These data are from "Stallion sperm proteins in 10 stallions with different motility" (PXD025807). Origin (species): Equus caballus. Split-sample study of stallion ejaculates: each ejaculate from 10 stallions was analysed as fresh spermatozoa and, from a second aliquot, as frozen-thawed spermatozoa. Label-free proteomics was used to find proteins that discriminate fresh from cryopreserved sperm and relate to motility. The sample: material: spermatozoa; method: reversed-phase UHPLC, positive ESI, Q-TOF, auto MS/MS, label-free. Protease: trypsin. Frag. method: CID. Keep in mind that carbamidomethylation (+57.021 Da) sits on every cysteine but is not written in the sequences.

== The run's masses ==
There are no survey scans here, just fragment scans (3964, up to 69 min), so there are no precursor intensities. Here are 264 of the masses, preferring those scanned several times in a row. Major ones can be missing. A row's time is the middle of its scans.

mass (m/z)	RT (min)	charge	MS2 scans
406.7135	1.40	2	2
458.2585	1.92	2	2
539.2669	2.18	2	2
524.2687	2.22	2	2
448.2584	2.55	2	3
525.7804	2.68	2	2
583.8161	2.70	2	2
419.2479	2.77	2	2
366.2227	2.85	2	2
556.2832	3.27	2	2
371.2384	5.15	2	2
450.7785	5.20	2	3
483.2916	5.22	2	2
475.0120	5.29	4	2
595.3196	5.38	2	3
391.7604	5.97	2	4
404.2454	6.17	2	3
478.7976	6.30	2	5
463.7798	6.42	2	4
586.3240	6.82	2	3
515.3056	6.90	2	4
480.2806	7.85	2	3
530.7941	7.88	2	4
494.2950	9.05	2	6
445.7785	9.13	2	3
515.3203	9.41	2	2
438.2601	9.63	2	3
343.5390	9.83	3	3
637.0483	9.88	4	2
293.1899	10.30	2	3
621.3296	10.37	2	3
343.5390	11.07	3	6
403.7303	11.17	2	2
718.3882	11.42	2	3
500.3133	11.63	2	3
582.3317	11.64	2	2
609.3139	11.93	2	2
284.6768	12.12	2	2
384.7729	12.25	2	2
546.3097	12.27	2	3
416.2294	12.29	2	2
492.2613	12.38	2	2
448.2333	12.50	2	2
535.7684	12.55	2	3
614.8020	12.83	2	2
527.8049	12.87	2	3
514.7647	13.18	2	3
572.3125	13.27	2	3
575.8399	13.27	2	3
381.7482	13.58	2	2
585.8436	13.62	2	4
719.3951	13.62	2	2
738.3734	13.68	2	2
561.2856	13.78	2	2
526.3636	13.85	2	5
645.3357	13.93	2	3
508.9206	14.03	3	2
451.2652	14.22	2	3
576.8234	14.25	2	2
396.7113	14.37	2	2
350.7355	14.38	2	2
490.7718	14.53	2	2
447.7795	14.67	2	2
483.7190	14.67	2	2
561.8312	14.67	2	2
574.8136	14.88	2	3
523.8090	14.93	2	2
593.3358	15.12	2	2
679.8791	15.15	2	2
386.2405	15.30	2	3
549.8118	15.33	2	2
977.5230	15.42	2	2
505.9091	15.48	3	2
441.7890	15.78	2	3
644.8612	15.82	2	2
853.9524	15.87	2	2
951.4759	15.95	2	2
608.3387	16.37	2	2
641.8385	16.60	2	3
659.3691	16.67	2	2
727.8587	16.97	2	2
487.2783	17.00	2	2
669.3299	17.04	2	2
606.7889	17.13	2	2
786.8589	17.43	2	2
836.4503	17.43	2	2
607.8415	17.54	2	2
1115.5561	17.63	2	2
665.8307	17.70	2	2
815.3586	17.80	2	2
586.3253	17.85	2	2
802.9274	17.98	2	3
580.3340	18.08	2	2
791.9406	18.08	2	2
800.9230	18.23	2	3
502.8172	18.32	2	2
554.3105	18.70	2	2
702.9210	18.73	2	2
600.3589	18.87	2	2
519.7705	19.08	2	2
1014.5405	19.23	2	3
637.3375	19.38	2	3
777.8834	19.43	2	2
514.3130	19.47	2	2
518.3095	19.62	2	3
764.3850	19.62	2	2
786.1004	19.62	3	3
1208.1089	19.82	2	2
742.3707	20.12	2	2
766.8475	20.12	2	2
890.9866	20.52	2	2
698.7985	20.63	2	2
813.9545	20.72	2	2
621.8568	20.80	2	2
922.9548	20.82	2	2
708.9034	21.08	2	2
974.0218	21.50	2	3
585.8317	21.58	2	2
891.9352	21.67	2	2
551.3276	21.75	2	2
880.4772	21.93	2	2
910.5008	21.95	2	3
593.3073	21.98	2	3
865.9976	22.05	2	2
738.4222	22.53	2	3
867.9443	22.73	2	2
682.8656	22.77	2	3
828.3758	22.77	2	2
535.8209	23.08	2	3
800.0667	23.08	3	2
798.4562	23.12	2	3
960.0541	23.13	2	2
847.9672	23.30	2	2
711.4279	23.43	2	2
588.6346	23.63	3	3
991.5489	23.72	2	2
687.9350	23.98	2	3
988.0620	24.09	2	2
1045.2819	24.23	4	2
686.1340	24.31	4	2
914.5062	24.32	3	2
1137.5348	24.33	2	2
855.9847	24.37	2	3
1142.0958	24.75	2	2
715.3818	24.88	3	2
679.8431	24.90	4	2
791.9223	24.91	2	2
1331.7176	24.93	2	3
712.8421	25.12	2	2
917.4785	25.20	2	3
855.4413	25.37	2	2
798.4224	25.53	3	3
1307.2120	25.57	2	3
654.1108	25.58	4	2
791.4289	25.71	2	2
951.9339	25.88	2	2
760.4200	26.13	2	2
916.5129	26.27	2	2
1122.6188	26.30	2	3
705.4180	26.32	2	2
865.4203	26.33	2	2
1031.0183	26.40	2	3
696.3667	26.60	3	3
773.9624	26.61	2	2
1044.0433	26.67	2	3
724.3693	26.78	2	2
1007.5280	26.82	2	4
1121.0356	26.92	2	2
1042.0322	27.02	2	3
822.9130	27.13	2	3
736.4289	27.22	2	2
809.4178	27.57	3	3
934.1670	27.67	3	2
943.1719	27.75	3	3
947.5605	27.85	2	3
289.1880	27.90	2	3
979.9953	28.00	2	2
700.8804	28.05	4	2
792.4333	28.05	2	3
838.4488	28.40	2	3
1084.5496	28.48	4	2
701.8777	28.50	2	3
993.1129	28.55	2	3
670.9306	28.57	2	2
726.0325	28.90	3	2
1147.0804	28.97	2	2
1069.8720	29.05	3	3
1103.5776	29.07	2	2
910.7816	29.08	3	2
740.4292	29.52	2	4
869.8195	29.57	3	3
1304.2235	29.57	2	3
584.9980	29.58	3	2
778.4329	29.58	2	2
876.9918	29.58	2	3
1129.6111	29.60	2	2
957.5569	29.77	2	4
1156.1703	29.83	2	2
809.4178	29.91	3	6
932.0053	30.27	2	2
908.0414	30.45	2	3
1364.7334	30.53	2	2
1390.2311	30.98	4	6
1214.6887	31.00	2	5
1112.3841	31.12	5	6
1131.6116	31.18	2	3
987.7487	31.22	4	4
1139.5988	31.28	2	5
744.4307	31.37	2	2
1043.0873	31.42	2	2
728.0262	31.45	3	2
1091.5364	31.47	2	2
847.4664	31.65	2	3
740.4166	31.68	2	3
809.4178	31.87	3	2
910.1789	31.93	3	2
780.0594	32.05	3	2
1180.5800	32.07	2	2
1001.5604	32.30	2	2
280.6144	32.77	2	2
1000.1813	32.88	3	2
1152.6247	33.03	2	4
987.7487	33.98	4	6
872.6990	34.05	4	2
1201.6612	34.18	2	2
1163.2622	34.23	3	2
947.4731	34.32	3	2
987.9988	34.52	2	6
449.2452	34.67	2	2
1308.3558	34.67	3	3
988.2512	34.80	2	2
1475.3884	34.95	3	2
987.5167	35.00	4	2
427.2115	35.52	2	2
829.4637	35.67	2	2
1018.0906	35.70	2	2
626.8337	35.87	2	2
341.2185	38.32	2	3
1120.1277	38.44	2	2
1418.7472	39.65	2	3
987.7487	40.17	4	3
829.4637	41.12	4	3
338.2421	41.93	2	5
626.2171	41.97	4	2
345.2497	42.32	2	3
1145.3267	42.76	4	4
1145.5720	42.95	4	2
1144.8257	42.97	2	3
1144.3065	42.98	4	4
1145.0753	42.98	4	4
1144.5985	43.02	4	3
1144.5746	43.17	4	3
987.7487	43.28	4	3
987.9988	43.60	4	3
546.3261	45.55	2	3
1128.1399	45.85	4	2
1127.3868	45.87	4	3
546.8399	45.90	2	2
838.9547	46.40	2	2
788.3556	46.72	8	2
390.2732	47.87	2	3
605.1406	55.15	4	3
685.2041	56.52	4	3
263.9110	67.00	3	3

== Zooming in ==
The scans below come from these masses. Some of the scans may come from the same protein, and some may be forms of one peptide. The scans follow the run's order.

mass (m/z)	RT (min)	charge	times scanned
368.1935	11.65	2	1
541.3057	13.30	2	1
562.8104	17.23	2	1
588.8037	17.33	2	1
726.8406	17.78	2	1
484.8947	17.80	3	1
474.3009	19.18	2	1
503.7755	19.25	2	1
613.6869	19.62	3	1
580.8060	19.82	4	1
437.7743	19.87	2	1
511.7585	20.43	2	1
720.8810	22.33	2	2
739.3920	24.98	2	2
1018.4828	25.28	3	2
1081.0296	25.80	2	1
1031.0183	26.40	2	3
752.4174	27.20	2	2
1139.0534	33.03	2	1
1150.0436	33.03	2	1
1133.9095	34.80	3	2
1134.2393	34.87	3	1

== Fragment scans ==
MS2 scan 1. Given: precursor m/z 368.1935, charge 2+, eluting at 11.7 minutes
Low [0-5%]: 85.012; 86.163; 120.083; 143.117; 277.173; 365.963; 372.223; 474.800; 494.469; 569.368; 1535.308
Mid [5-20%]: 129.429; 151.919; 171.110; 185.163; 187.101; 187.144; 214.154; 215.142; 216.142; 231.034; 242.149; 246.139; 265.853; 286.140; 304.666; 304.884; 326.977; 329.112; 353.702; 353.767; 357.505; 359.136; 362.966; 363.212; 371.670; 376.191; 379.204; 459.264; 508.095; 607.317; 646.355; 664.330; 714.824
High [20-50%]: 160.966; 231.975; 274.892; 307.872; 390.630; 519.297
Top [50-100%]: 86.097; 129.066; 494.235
Assignments:
  379.204 y3
  494.235 y4
  607.317 y5
  129.066 b2
  242.149 b3
  214.154 a3
  286.140 int. GLN(deam)
  86.097 immonium L/I
Sequences that fit:
1. AGLN(deam)GFR | 95%

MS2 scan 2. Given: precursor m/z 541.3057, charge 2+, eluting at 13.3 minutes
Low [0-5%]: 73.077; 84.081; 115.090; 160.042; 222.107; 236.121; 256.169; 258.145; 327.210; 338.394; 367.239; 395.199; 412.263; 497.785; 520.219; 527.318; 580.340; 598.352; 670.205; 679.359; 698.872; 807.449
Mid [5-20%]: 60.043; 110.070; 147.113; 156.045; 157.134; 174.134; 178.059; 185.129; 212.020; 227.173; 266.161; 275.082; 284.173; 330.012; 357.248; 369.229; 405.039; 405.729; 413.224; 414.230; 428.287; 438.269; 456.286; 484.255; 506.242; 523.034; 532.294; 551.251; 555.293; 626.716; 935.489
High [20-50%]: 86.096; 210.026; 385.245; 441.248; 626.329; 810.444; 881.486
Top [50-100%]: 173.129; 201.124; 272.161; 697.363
Assignments:
  147.113 y1
  284.173 y2
  484.255 y4
  555.293 y5
  626.329 y6
  697.363 y7
  810.444 y8
  405.729 y8 2+
  881.486 y9
  441.248 y9 2+
  497.785 y10 2+
  201.124 b2
  272.161 b3
  385.245 b4
  456.286 b5
  527.318 b6
  598.352 b7
  935.489 b10
  266.161 y2-H2O
  395.199 y3-H2O
  679.359 y7-H2O
  367.239 b4-H2O
  438.269 b5-H2O
  580.340 b7-H2O
  173.129 a2
  357.248 a4
  428.287 a5
  532.294 precursor-H2O 2+
  157.134 int. LA-CO
  185.129 int. LA
  84.081 immonium K-NH3
  86.096 immonium L/I
  110.070 immonium H
  174.134 a2 isotope
Sequences that fit:
1. SLALAAAAEHK | 99%

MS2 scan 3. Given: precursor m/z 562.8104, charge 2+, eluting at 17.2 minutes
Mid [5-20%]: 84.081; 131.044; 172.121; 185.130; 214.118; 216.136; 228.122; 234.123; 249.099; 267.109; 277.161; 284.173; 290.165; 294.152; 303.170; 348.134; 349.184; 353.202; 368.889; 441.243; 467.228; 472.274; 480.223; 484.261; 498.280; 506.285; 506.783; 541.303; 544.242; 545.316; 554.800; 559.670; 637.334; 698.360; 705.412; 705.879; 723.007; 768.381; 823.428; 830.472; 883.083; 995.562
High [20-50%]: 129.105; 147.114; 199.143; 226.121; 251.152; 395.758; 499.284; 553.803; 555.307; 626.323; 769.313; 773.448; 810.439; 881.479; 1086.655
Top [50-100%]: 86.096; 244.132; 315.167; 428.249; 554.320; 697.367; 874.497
Against scan 2, the neutral mass is about 43.01 Da heavier. Recurring here: that scan's y1, y2, y4, y6, y7, y8, y9 and y9 2+. Shifted by that mass: that scan's b2 to 244.132, b3 to 315.167, b4 to 428.249, b5 to 499.284.
Assignments:
  147.114 y1
  284.173 y2
  484.261 y4
  626.323 y6
  697.367 y7
  349.184 y7 2+
  810.439 y8
  881.479 y9
  441.243 y9 2+
  131.044 b1
  244.132 b2
  315.167 b3
  428.249 b4
  499.284 b5
  467.228 y4-NH3
  226.121 b2-H2O
  823.428 b9-H2O
  216.136 a2
  553.803 precursor-H2O 2+
  214.118 int. AAA
  249.099 int. EH-H2O
  267.109 int. EH
  84.081 immonium K-NH3
  86.096 immonium L/I
Sequences that fit:
1. (carb)-SLALAAAAEHK | 90%

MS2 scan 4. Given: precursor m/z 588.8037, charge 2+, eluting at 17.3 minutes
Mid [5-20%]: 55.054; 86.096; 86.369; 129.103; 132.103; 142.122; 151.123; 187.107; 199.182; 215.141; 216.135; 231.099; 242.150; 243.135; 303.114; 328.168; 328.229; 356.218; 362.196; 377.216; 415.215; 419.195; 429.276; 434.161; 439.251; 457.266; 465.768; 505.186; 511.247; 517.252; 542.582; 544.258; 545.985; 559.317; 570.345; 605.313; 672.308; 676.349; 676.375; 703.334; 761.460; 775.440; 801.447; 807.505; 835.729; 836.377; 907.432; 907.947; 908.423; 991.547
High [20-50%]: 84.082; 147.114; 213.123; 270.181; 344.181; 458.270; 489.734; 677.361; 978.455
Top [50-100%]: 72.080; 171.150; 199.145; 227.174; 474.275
Assignments:
  147.114 y1
  377.216 y3
  474.275 y4
  605.313 y5
  676.349 y6
  836.377 y7
  907.432 y8
  978.455 y9
  489.734 y9 2+
  199.145 b2
  270.181 b3
  703.334 b7
  129.103 y1-H2O
  171.150 a2
  242.150 int. VAA
  303.114 int. AAC
  328.168 int. MPV
  72.080 immonium V
  84.082 immonium K-NH3
Sequences that fit:
1. VVAACAMPVMK | 99%

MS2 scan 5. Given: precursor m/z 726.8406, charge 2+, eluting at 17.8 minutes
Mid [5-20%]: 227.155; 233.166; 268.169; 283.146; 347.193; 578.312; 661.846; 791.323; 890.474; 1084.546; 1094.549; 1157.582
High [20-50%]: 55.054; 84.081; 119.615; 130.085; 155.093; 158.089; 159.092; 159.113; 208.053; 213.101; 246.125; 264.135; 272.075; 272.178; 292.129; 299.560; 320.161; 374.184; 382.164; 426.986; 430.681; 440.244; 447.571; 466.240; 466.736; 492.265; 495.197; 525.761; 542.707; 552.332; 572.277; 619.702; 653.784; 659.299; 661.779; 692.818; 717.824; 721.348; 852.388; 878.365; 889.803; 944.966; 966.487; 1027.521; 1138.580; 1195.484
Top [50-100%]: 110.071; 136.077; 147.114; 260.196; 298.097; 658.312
Assignments:
  147.114 y1
  260.196 y2
  890.474 y7
  1027.521 y8
  1084.546 y9
  658.312 y11 2+
  298.097 b2
  791.323 b7
  878.365 b8
  653.784 b11 2+
  130.085 y1-NH3
  430.681 b8-H2O 2+
  495.197 b9-H2O 2+
  717.824 precursor-H2O 2+
  84.081 immonium K-NH3
  110.071 immonium H
  159.092 immonium W
Sequences that fit:
1. HCAGHDLSEWLK | 99%

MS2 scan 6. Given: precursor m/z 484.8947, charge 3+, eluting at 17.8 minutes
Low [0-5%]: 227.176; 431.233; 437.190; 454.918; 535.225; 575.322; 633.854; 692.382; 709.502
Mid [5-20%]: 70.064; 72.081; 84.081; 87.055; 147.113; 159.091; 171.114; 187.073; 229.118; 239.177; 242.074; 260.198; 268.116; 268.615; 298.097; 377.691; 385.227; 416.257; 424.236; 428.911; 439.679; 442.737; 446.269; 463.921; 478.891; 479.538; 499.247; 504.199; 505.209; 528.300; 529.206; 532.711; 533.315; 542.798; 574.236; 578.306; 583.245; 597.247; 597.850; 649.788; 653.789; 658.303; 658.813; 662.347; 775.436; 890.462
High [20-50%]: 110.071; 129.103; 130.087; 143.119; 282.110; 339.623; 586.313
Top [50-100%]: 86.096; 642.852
The same neutral mass as scan 5, at another charge and at about the same time. The peaks in common include scan 5's b2, b11 2+, y1, y2, y7 and y11 2+.
Assignments:
  147.113 y1
  260.198 y2
  446.269 y3
  575.322 y4
  662.347 y5
  775.436 y6
  890.462 y7
  658.303 y11 2+
  298.097 b2
  282.110 b5 2+
  339.623 b6 2+
  439.679 b8 2+
  504.199 b9 2+
  597.247 b10 2+
  653.789 b11 2+
  129.103 y1-H2O
  130.087 y1-NH3
  649.788 y11-NH3 2+
  478.891 precursor-H2O 3+
  229.118 int. DL
  84.081 immonium K-NH3
  86.096 immonium L/I
  110.071 immonium H
  159.091 immonium W
Sequences that fit:
1. HCAGHDLSEWLK | 99%

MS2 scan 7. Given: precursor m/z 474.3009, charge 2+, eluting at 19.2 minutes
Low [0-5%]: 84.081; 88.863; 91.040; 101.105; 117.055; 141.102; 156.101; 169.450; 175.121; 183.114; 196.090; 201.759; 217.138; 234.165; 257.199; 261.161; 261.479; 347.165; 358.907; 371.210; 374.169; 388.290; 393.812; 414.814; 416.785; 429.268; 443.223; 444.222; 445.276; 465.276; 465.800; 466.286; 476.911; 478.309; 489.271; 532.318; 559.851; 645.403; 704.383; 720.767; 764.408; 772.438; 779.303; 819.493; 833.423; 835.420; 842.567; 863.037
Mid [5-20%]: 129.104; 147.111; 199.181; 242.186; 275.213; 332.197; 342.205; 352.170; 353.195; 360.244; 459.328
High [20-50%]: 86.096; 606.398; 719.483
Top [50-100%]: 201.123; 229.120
Assignments:
  147.111 y1
  275.213 y2
  388.290 y3
  459.328 y4
  606.398 y5
  719.483 y6
  360.244 y6 2+
  416.785 y7 2+
  229.120 b2
  342.205 b3
  489.271 b4
  129.104 y1-H2O
  257.199 y2-H2O
  201.123 a2
  242.186 int. IK
  261.161 int. IF
  332.197 int. IFA
  84.081 immonium K-NH3
  86.096 immonium L/I
Sequences that fit:
1. DIIFAIKK | 99%

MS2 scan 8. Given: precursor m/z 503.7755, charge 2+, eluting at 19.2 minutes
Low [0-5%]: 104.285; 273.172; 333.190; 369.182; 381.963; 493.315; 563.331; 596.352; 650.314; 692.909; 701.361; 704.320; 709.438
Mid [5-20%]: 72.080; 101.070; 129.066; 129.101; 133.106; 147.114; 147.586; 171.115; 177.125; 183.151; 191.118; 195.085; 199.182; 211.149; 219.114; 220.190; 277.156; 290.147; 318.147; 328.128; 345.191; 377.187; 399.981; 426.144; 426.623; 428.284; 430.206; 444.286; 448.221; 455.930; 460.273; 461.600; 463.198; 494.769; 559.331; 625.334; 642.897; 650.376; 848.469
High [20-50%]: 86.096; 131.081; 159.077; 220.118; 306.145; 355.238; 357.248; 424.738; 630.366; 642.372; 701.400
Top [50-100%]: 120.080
Assignments:
  147.114 y1
  357.248 y3
  428.284 y4
  559.331 y5
  630.366 y6
  701.400 y7
  848.469 y8
  424.738 y8 2+
  159.077 b2
  306.145 b3
  377.187 b4
  448.221 b5
  129.101 y1-H2O
  430.206 b5-H2O
  131.081 a2
  494.769 precursor-H2O 2+
  191.118 int. AF-CO
  219.114 int. AF
  86.096 immonium L/I
  120.080 immonium F
Sequences that fit:
1. SAFAAMAPIK | 99%

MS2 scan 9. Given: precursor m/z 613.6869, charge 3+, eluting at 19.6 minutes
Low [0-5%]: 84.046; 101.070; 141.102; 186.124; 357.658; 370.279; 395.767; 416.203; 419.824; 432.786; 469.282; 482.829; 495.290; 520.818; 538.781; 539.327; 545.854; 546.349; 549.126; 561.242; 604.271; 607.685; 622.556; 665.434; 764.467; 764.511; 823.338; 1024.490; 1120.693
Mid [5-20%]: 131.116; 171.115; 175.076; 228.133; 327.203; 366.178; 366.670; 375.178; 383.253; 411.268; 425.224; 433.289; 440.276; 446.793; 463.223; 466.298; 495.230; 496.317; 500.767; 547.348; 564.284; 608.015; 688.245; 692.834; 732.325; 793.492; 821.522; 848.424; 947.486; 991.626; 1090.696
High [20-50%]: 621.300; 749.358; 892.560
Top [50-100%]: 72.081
Assignments:
  463.223 y4
  564.284 y5
  621.300 y6
  749.358 y7
  375.178 y7 2+
  848.424 y8
  947.486 y9
  665.434 b7
  764.511 b8
  821.522 b9
  411.268 b9 2+
  892.560 b10
  446.793 b10 2+
  991.626 b11
  496.317 b11 2+
  1090.696 b12
  545.854 b12 2+
  604.271 y6-NH3
  732.325 y7-NH3
  366.178 y7-H2O 2+
  366.670 y7-NH3 2+
  416.203 y8-NH3 2+
  500.767 y10-H2O 2+
  141.102 b3-H2O 2+
  607.685 precursor-H2O 3+
  608.015 precursor-NH3 3+
  228.133 int. VQ
  327.203 int. VVQ
  72.081 immonium V
  101.070 immonium Q
Sequences that fit:
1. KAVVGPLVGAVVQGTNSSR | 99%

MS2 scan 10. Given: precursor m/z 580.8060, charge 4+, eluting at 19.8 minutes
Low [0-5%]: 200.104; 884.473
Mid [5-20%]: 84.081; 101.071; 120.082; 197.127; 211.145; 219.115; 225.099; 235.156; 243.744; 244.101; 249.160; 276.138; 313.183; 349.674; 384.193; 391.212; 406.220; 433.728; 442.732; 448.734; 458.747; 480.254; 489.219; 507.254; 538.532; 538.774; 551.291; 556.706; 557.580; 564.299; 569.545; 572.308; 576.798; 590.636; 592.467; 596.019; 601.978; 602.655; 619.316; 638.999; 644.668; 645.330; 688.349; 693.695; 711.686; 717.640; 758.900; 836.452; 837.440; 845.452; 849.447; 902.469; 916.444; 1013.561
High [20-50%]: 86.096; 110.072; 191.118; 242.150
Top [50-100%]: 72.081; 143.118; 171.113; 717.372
Assignments:
  480.254 y4
  551.291 y5
  688.349 y6
  845.452 y15 2+
  902.469 y16 2+
  601.978 y16 3+
  644.668 y17 3+
  693.695 y18 3+
  717.372 y19 3+
  171.113 b2
  242.150 b3
  590.636 b16 3+
  391.212 y3-H2O
  836.452 y15-H2O 2+
  143.118 a2
  191.118 int. AF-CO
  200.104 int. QA
  219.115 int. AF
  72.081 immonium V
  86.096 immonium L/I
  101.071 immonium Q
  110.072 immonium H
  120.082 immonium F
Sequences that fit:
1. AVAFQNPQAHVIENLHAAAYR | 90%

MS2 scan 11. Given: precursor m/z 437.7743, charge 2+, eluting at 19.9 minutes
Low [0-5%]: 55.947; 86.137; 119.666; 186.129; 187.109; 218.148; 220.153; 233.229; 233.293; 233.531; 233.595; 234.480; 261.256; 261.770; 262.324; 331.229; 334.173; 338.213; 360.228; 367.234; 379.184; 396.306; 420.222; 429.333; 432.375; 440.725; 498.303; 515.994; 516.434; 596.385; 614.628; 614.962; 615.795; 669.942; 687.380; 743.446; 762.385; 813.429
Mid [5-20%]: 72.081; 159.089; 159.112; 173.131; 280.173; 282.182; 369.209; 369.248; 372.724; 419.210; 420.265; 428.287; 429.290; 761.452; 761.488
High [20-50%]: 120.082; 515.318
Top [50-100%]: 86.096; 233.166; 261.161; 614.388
Assignments:
  218.148 y2
  331.229 y3
  428.287 y4
  515.318 y5
  614.388 y6
  761.452 y7
  261.161 b2
  360.228 b3
  596.385 y6-H2O
  743.446 y7-H2O
  372.724 y7-NH3 2+
  233.166 a2
  159.112 int. VS-CO
  187.109 int. VS
  282.182 int. PLA
  72.081 immonium V
  86.096 immonium L/I
  120.082 immonium F
Sequences that fit:
1. LFVSPLAK | 99%

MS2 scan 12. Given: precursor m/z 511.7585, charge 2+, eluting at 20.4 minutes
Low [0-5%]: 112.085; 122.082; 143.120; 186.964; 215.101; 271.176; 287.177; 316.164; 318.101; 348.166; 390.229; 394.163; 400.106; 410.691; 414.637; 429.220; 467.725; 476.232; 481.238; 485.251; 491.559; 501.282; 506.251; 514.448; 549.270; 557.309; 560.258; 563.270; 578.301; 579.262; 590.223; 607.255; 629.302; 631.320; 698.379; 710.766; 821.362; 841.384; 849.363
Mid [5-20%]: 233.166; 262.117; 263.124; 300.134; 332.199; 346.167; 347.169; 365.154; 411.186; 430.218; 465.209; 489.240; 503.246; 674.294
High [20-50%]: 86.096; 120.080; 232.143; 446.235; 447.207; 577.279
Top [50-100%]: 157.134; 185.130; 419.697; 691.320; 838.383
Assignments:
  232.143 y2
  347.169 y3
  691.320 y6
  346.167 y6 2+
  838.383 y7
  419.697 y7 2+
  476.232 y8 2+
  185.130 b2
  332.199 b3
  446.235 b4
  577.279 b5
  674.294 y6-NH3
  821.362 y7-NH3
  410.691 y7-H2O 2+
  411.186 y7-NH3 2+
  467.725 y8-NH3 2+
  429.220 b4-NH3
  560.258 b5-NH3
  157.134 a2
  503.246 precursor-NH3 2+
  215.101 int. VD
  262.117 int. FN
  86.096 immonium L/I
  120.080 immonium F
Sequences that fit:
1. ALFNMVDGR | 99%

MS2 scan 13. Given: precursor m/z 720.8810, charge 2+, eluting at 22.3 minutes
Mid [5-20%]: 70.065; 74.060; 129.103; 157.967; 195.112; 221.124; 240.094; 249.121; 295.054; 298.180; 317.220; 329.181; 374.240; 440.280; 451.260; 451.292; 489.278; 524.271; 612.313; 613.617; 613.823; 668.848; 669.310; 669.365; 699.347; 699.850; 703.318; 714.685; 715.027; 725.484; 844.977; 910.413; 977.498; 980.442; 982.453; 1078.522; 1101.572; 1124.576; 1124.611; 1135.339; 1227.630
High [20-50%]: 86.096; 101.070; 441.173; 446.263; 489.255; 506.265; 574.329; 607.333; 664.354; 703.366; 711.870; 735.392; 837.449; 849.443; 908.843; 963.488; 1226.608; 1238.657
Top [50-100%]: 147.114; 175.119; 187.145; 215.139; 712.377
Assignments:
  147.114 y1
  317.220 y3
  446.263 y4
  574.329 y5
  849.443 y7
  977.498 y8
  489.255 y8 2+
  1124.576 y9
  215.139 b2
  129.103 y1-H2O
  703.366 y6-H2O
  298.180 b3-H2O
  74.060 a1
  187.145 a2
  711.870 precursor-NH3 2+
  86.096 immonium L/I
  101.070 immonium Q
  712.377 precursor-NH3 2+ isotope
Sequences that fit:
1. TITFQQFQEAVK at M+1 | 85%
2. other | 15%

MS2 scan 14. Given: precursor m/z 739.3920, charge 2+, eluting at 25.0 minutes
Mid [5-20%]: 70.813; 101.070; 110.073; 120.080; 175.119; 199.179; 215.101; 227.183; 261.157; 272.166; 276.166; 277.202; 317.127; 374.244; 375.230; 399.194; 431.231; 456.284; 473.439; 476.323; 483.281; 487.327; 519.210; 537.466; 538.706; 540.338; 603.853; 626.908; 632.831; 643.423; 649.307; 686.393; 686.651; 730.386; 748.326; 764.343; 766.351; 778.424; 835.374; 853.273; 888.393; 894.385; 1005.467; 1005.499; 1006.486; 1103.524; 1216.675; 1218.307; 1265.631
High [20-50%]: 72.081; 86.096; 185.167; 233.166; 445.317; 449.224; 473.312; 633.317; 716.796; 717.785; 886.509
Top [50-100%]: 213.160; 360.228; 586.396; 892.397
Assignments:
  175.119 y1
  276.166 y2
  375.230 y3
  649.307 y6
  764.343 y7
  835.374 y8
  892.397 y9
  1005.467 y10
  1265.631 y12
  633.317 y12 2+
  213.160 b2
  360.228 b3
  473.312 b4
  586.396 b5
  643.423 b6
  886.509 b9
  185.167 a2
  445.317 a4
  730.386 precursor-H2O 2+
  317.127 int. GCV
  374.244 int. LFL
  487.327 int. LFLL
  72.081 immonium V
  86.096 immonium L/I
  120.080 immonium F
Sequences that fit:
1. VLFLLGADGGCVTR | 90%

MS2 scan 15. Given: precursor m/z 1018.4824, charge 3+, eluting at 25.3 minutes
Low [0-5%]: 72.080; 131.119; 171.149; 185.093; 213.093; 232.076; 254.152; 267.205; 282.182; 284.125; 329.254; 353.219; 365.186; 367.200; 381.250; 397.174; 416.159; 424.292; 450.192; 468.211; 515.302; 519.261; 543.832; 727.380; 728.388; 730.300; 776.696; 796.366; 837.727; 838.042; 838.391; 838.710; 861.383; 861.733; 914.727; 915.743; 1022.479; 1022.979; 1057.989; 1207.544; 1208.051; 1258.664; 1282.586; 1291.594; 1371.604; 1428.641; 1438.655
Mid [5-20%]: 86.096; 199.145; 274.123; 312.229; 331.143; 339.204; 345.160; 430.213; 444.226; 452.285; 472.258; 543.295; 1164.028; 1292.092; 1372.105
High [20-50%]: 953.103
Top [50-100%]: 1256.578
Assignments:
  365.186 y3
  519.261 y5
  796.366 y7
  1282.586 y11
  1438.655 y13
  1022.479 y18 2+
  1057.989 y19 2+
  1164.028 y21 2+
  1207.544 y22 2+
  1291.594 y24 2+
  1371.604 y25 2+
  199.145 b2
  312.229 b3
  472.258 b4
  543.295 b5
  727.380 b7
  171.149 a2
  515.302 a5
  284.125 int. PDA
  345.160 int. ICA
  397.174 int. PSPD
  416.159 int. CAPS
  444.226 int. VICA
  468.211 int. PSPDA
  72.080 immonium V
  86.096 immonium L/I
  1022.979 y18 2+ isotope
  1208.051 y22 2+ isotope
  1292.092 y24 2+ isotope
  1372.105 y25 2+ isotope
Sequences that fit:
1. VVICAPSPDAPMFVMGVNEKDYNPGSMK | 90%

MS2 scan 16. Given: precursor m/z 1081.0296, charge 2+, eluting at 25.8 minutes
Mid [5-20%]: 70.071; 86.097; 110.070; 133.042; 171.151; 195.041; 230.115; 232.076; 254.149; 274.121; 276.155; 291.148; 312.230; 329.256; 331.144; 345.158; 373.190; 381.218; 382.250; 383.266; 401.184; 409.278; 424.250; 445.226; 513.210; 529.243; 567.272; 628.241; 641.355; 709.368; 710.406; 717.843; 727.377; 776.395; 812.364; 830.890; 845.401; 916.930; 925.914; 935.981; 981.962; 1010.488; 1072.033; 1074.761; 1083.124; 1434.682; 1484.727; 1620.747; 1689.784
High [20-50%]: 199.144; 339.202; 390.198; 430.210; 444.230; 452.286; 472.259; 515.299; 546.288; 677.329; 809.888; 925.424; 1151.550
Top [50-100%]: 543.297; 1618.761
Relative to scan 15, the neutral mass is about 892.38 Da lighter. Shared peaks include that scan's b2, b3, b4, b5 and b7. Shifted by that mass, divided by the ion's charge: that scan's y11 to 390.198 (y3 here), y13 to 546.288 (y5 here), y21 2+ to 717.843 (y13 2+ here), y24 2+ to 845.401 (y16 2+ here), y25 2+ to 925.424 (y17 2+ here).
Assignments:
  276.155 y2
  390.198 y3
  546.288 y5
  677.329 y6
  776.395 y7
  1151.550 y10
  1434.682 y13
  717.843 y13 2+
  1618.761 y15
  809.888 y15 2+
  1689.784 y16
  845.401 y16 2+
  925.424 y17 2+
  981.962 y18 2+
  199.144 b2
  312.230 b3
  472.259 b4
  543.297 b5
  727.377 b7
  1010.488 b10
  1484.727 b14
  567.272 y10-H2O 2+
  709.368 b7-H2O
  171.151 a2
  515.299 a5
  1072.033 precursor-H2O 2+
  232.076 int. CA
  274.121 int. IC
  345.158 int. ICA
  373.190 int. VIC
  444.230 int. VICA
  86.097 immonium L/I
  133.042 immonium C(cam)
Sequences that fit:
1. VVICAPSPDAPMFVMGVNEK | 99%

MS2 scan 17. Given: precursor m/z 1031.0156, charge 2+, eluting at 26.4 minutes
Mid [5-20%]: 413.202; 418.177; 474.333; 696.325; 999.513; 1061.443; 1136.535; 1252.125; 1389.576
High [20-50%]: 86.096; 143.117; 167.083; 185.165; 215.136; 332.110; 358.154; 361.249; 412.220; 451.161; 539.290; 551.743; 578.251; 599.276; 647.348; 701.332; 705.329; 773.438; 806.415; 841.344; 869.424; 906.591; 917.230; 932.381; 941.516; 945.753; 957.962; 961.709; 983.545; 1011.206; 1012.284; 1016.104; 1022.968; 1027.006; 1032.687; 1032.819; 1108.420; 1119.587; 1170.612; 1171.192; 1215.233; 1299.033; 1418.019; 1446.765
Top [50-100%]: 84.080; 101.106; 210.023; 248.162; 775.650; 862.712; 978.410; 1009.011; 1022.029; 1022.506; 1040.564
Assignments:
  983.545 y9
  1040.564 y10
  599.276 b5
  167.083 b2-H2O
  1061.443 b9-NH3
  1022.506 precursor-NH3 2+
  84.080 immonium K-NH3
  86.096 immonium L/I
  101.106 immonium K
Sequences that fit:
1. SPDWLMYQGPPDTAEIIK | 60%
2. other | 40%

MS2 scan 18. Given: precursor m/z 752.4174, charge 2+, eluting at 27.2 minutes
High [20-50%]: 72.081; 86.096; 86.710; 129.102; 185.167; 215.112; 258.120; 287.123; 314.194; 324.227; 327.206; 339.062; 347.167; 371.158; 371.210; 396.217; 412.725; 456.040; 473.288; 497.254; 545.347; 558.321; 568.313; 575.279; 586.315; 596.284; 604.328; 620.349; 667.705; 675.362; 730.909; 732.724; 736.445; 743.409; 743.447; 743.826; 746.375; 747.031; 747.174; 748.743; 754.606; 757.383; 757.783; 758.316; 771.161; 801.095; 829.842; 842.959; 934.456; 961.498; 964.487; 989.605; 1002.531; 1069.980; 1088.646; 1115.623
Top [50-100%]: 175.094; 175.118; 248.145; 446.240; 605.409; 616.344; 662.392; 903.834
Assignments:
  175.118 y1
  347.167 y3
  446.240 y4
  575.279 y5
  1002.531 y9
  1115.623 y10
  215.112 y2-NH3
  258.120 b2-H2O
  371.210 b3-H2O
  586.315 b5-NH3
  248.145 a2
  743.409 precursor-H2O 2+
  72.081 immonium V
  86.096 immonium L/I
Sequences that fit:
1. QFLLTNLVEVDGR | 98%

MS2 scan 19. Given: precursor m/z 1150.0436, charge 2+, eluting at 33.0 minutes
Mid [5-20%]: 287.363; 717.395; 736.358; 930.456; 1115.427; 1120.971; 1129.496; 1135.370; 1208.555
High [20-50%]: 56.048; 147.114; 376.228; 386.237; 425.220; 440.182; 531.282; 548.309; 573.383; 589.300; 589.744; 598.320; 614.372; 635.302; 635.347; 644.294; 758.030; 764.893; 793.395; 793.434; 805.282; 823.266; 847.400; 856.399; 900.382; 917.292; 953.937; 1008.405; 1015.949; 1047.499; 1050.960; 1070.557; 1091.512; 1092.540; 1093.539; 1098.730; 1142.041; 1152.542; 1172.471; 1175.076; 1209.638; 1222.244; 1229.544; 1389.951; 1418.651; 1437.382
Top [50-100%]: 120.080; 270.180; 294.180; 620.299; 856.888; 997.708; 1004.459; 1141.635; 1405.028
Assignments:
  147.114 y1
  294.180 y2
  425.220 y3
  270.180 b3
  620.299 b6
  1092.540 b10
  900.382 y14-NH3 2+
  847.400 b8-NH3
  120.080 immonium F
  1093.539 b10 isotope
Sequences that fit:
1. VVAVNDPFIDPEYMVYMFK, carrying a sodium ion in place of a proton (+21.982 Da) at an undetermined site | 40%
2. other | 60%

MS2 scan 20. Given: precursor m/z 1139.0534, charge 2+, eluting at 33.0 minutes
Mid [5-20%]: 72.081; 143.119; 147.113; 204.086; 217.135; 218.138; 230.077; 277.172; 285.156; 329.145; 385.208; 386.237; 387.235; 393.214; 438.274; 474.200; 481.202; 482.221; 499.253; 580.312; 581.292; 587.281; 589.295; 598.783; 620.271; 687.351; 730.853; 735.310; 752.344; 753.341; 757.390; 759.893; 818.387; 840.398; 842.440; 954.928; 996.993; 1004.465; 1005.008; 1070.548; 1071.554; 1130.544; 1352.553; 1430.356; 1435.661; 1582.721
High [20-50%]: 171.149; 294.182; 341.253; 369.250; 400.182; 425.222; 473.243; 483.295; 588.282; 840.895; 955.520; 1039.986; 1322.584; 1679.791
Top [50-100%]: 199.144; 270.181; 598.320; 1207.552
Assignments:
  147.113 y1
  294.182 y2
  425.222 y3
  588.282 y4
  687.351 y5
  818.387 y6
  1207.552 y9
  1322.584 y10
  1435.661 y11
  1582.721 y12
  1679.791 y13
  840.398 y13 2+
  954.928 y15 2+
  1004.465 y16 2+
  1039.986 y17 2+
  199.144 b2
  270.181 b3
  369.250 b4
  483.295 b5
  598.320 b6
  842.440 b8
  955.520 b9
  1070.548 b10
  580.312 b6-H2O
  581.292 b6-NH3
  171.149 a2
  341.253 a4
  1130.544 precursor-NH3 2+
  230.077 int. ND
  285.156 int. AVN
  329.145 int. VND
  400.182 int. AVND
  473.243 int. DPFI
  474.200 int. NDPF
  620.271 int. PEYMV
  72.081 immonium V
  840.895 y13 2+ isotope
Sequences that fit:
1. VVAVNDPFIDPEYMVYMFK | 99%

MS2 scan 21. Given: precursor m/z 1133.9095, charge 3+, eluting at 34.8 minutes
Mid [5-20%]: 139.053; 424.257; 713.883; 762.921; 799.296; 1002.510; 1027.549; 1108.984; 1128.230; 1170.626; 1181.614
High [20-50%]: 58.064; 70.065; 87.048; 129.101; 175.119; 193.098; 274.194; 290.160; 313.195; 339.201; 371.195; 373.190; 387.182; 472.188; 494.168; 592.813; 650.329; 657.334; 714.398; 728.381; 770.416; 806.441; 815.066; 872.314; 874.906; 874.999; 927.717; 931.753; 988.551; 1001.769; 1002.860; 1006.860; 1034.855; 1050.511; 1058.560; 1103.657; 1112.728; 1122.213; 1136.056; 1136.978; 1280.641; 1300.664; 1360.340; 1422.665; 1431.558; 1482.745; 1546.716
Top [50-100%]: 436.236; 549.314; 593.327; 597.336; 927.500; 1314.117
Assignments:
  175.119 y1
  436.236 y3
  549.314 y4
  806.441 y7
  1050.511 y9
  1546.716 y13
  424.257 b4
  592.813 b12 2+
  713.883 b14 2+
  770.416 b15 2+
  927.500 b18 2+
  1482.745 b28 2+
  874.999 b17-H2O 2+
  1128.230 precursor-NH3 3+
  70.065 immonium P
Sequences that fit:
1. KPPTFGDASVIALELLNSGYEFDEGSIIFNR | 90%

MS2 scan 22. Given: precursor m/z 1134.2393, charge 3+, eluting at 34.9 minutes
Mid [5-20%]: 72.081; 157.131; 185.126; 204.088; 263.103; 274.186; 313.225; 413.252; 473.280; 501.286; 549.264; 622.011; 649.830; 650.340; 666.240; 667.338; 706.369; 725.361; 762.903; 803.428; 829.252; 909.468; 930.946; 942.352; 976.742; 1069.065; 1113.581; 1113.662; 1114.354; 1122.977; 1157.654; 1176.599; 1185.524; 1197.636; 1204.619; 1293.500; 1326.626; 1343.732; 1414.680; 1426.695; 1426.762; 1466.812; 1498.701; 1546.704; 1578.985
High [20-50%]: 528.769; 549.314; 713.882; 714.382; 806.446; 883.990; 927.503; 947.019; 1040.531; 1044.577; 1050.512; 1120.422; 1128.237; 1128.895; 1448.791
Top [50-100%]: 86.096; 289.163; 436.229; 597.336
Assignments:
  289.163 y2
  436.229 y3
  549.314 y4
  806.446 y7
  1050.512 y9
  1326.626 y11
  1546.704 y13
  930.946 y16 2+
  1113.581 b11
  1426.762 b14
  713.882 b14 2+
  883.990 b17 2+
  927.503 b18 2+
  725.361 b7-H2O
  947.019 b19-H2O 2+
  1128.237 precursor-NH3 3+
  185.126 int. IA
  263.103 int. FD
  72.081 immonium V
  86.096 immonium L/I
  714.382 b14 2+ isotope
Sequences that fit:
1. KPPTFGDASVIALELLNSGYEFDEGSIIFNR at M+1 | 70%
2. KPPTFGDASVIALELLN(deam)SGYEFDEGSIIFNR | 15%

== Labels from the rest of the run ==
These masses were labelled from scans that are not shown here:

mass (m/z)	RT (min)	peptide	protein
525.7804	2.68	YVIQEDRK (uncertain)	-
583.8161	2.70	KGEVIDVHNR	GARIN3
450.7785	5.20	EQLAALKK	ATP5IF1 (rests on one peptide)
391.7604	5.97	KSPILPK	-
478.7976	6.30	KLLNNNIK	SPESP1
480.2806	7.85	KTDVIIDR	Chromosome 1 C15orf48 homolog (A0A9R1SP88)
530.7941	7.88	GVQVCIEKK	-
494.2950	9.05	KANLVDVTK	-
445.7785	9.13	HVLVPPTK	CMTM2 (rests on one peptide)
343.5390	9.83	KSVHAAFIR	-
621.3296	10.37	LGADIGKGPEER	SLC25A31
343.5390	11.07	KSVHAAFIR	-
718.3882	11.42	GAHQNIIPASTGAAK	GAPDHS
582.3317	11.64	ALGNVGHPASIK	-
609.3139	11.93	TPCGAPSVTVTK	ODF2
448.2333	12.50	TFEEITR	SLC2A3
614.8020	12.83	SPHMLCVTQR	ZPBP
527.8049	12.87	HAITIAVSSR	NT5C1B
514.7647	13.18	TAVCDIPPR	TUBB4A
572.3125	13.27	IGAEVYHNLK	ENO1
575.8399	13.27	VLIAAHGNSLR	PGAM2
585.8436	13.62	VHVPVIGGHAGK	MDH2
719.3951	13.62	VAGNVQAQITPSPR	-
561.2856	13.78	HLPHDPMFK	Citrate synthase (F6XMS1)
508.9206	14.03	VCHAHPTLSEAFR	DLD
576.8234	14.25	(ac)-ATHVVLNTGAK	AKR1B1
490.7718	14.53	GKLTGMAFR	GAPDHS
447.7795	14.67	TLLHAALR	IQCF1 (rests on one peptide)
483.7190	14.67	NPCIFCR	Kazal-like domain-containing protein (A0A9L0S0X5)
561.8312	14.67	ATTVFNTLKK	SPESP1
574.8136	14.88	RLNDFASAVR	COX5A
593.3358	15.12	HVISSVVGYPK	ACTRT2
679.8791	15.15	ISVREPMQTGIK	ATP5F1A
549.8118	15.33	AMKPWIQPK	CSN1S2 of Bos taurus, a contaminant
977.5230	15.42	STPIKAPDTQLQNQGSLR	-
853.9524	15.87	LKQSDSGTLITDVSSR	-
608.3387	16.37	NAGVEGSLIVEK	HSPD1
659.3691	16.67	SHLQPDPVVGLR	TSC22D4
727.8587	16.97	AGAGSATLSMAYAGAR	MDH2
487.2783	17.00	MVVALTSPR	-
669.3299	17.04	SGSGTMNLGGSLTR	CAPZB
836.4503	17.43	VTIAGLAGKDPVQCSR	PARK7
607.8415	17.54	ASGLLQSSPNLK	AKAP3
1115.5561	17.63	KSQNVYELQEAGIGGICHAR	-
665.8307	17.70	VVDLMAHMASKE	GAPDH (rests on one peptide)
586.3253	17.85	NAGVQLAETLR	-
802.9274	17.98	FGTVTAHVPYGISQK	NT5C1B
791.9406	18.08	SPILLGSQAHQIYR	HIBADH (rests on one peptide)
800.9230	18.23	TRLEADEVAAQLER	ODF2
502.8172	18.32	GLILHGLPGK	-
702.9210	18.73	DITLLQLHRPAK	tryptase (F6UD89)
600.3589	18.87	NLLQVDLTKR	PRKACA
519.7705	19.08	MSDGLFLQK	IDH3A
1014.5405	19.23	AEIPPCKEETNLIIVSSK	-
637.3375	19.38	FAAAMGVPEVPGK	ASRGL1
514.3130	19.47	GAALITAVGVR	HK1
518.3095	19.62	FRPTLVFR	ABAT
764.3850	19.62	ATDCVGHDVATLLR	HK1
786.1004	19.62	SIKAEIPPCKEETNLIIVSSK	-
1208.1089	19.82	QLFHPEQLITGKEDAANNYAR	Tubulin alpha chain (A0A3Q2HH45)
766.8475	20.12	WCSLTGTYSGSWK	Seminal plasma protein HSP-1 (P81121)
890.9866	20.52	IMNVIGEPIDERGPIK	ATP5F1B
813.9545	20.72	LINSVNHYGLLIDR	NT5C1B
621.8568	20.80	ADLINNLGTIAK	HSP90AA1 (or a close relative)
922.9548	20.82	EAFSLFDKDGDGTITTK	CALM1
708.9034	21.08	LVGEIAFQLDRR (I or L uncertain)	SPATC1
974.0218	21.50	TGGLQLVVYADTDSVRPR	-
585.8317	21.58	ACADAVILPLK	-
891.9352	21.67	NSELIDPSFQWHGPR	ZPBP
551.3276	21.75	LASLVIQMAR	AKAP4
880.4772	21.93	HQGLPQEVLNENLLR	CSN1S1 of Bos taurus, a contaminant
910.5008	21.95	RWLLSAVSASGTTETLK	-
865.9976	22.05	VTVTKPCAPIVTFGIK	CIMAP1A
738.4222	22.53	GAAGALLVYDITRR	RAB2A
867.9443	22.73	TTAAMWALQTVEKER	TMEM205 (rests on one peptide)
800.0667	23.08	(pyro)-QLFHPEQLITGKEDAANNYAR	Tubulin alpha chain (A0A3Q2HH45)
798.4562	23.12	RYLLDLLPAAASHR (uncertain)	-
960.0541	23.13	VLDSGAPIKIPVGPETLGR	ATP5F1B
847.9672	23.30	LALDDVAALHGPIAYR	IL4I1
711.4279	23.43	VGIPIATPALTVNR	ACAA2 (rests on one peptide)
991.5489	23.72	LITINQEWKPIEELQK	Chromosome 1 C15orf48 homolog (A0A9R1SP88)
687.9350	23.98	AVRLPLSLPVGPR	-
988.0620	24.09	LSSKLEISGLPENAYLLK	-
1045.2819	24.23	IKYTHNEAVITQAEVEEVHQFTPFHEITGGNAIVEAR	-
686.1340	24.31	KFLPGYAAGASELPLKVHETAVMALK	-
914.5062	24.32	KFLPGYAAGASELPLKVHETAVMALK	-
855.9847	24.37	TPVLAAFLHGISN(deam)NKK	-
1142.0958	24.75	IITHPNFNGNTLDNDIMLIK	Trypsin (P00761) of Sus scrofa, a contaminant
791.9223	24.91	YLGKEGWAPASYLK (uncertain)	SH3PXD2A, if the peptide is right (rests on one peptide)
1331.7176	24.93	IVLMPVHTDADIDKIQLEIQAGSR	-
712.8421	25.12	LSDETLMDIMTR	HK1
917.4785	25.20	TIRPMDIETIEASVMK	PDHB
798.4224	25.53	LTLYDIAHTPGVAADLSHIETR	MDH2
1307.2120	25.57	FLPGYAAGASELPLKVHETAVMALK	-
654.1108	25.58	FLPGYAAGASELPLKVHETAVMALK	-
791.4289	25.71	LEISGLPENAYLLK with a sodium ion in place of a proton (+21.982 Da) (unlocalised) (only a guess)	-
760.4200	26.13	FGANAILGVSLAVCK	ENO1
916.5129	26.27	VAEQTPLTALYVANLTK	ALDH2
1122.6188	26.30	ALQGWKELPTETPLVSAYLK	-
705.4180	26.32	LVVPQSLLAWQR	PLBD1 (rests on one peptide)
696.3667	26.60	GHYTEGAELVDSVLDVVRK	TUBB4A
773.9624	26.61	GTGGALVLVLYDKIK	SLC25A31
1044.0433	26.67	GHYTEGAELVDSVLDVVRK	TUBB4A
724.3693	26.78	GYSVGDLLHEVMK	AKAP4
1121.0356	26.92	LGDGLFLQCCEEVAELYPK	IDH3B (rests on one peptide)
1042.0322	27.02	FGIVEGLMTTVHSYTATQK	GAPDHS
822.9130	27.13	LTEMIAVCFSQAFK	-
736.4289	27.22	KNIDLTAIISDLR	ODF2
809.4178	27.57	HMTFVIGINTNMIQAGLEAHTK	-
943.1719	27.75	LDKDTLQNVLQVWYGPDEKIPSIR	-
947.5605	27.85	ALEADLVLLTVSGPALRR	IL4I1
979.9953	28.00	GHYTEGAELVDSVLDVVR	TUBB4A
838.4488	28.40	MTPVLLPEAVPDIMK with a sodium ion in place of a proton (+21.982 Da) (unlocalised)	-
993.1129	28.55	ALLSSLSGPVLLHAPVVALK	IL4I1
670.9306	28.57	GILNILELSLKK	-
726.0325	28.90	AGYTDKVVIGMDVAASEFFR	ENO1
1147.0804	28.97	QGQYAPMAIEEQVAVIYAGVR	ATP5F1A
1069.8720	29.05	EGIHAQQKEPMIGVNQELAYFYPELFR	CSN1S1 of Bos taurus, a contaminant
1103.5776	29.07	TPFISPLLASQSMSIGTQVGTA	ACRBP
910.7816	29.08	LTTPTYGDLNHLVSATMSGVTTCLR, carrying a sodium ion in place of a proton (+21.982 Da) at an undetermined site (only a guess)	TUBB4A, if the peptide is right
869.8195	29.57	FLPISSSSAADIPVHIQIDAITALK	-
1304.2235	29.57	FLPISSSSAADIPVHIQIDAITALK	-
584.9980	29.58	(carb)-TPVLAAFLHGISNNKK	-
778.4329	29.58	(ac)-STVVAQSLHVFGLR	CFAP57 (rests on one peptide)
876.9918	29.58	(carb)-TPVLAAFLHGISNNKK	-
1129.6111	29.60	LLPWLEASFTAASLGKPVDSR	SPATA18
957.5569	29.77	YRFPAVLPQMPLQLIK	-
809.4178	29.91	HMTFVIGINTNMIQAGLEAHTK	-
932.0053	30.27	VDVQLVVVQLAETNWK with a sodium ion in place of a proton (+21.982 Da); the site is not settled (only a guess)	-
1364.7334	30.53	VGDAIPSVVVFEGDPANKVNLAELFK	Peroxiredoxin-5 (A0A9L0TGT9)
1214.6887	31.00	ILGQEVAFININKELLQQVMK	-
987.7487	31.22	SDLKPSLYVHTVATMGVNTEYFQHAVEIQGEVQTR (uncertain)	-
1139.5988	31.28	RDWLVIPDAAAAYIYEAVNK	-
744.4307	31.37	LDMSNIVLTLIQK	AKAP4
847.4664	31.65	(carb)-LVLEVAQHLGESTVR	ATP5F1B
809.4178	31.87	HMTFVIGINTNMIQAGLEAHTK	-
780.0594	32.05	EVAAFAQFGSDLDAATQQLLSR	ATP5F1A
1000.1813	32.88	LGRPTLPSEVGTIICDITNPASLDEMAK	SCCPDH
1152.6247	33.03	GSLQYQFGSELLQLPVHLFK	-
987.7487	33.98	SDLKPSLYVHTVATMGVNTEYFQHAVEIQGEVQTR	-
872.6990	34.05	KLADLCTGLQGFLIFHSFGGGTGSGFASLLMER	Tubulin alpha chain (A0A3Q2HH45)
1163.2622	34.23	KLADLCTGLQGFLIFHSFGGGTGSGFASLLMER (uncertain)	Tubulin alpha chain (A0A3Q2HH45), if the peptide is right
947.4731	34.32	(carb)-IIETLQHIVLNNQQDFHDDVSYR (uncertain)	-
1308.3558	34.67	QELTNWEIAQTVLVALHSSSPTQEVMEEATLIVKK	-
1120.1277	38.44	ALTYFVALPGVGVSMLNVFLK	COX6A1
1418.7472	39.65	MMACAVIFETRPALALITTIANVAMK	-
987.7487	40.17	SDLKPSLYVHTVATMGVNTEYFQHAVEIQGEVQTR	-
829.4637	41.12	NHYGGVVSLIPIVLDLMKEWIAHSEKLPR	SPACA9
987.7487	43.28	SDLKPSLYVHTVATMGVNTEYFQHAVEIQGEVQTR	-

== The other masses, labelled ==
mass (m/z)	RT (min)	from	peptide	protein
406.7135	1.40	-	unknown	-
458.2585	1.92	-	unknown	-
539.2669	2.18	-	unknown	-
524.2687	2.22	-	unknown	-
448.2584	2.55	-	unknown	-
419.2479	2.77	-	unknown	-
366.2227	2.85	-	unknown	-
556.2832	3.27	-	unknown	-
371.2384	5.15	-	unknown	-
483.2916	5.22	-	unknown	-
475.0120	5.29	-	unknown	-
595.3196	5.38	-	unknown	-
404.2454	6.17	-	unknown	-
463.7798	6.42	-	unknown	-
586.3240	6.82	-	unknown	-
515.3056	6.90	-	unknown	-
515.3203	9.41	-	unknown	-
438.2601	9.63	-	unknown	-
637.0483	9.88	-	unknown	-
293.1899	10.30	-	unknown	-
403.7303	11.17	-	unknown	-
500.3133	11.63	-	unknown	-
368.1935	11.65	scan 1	AGLN(deam)GFR	Sperm acrosome associated 5 (F6YP75)
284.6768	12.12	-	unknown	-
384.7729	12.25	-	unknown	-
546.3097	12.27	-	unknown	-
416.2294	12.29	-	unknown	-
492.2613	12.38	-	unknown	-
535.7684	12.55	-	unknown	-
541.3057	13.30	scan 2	SLALAAAAEHK	SPESP1
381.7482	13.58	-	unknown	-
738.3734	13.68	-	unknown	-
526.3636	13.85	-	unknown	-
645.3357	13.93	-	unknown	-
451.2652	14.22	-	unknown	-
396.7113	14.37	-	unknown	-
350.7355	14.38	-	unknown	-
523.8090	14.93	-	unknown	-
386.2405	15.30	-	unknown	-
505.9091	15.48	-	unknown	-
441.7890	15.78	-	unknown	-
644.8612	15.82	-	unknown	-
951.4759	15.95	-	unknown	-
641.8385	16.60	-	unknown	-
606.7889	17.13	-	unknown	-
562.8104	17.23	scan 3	(carb)-SLALAAAAEHK	SPESP1
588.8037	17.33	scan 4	VVAACAMPVMK	NDUFS1
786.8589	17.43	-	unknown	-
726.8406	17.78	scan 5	HCAGHDLSEWLK	Sperm acrosome associated 5 (F6YP75)
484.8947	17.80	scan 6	HCAGHDLSEWLK	Sperm acrosome associated 5 (F6YP75)
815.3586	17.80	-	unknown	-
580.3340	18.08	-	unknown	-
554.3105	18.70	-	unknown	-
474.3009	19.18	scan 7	DIIFAIKK	PDHB
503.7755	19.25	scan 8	SAFAAMAPIK	Peroxiredoxin-5 (A0A9L0TGT9)
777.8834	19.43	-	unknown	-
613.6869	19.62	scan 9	KAVVGPLVGAVVQGTNSSR	GK2
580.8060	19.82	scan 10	AVAFQNPQAHVIENLHAAAYR	Cytochrome b-c1 complex subunit 2, mitochondrial (K9K4B9)
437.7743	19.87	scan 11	LFVSPLAK	DLAT
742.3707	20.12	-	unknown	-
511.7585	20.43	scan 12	ALFNMVDGR	NT5C1B
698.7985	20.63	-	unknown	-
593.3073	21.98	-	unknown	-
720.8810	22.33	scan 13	TITFQQFQEAVK at M+1	TPPP2
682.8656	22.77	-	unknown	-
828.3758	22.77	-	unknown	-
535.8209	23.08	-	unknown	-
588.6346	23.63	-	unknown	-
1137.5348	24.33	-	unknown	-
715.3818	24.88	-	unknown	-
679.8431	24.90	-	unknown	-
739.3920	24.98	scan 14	VLFLLGADGGCVTR	NDUFS1
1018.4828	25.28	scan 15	VVICAPSPDAPMFVMGVNEKDYNPGSMK	GAPDHS
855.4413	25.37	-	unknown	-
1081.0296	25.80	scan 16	VVICAPSPDAPMFVMGVNEK	GAPDHS
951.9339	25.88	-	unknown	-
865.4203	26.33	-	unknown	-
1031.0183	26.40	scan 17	SPDWLMYQGPPDTAEIIK (uncertain)	Mitochondrial 28S ribosomal protein S360-like protein (K9K2V8), if the peptide is right
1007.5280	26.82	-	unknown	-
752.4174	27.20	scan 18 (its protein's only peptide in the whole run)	QFLLTNLVEVDGR	ABHD11 (rests on one peptide)
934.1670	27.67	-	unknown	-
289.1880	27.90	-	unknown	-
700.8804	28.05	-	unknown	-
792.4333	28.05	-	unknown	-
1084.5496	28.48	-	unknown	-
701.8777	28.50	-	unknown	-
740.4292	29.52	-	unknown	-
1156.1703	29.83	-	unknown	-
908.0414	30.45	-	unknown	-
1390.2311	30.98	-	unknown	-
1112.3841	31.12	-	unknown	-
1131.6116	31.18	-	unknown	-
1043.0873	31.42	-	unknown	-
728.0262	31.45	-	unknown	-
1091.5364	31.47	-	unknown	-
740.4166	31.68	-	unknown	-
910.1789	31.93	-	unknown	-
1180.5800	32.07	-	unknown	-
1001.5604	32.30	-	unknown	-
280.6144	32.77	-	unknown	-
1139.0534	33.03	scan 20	VVAVNDPFIDPEYMVYMFK	GAPDHS
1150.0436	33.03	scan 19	VVAVNDPFIDPEYMVYMFK and a sodium ion in place of a proton (+21.982 Da), position not fixed by the fragments (only a guess)	GAPDHS, if the peptide is right
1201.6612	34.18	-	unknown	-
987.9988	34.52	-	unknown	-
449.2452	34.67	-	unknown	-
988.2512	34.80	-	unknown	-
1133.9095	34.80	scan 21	KPPTFGDASVIALELLNSGYEFDEGSIIFNR	ATP5F1C
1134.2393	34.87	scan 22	KPPTFGDASVIALELLNSGYEFDEGSIIFNR at M+1 (uncertain)	ATP5F1C
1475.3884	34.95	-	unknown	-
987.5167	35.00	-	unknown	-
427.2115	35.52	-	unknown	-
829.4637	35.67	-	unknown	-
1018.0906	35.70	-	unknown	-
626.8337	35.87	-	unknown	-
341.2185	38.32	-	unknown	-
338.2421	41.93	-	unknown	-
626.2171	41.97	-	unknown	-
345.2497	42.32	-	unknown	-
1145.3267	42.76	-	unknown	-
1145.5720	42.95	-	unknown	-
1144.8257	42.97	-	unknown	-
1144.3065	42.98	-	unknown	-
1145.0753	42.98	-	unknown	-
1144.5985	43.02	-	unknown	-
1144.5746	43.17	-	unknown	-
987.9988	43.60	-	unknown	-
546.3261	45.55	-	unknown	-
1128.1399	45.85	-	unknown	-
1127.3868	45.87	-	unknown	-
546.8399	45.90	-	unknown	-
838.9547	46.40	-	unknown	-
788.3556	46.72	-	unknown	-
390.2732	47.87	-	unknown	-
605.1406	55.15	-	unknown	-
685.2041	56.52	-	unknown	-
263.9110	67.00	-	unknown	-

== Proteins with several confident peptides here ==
- Scans 1, 5 and 6: 2 peptides of Sperm acrosome associated 5 (LOC100061578, F6YP75). These scans cover residues 36-42 and 134-145 of its 164 residues.
- Scans 4 and 14: 2 peptides of NADH-ubiquinone oxidoreductase 75 kDa subunit, mitochondrial (NDUFS1, A0A9L0R454). These scans cover residues 176-186 and 632-645 of its 815 residues.
- Scans 15, 16 and 20: 3 peptides of Glyceraldehyde-3-phosphate dehydrogenase (GAPDHS, A0A3Q2LU41). These scans cover residues 89-107 and 178-205 of its 396 residues. Scan 19 may belong here too.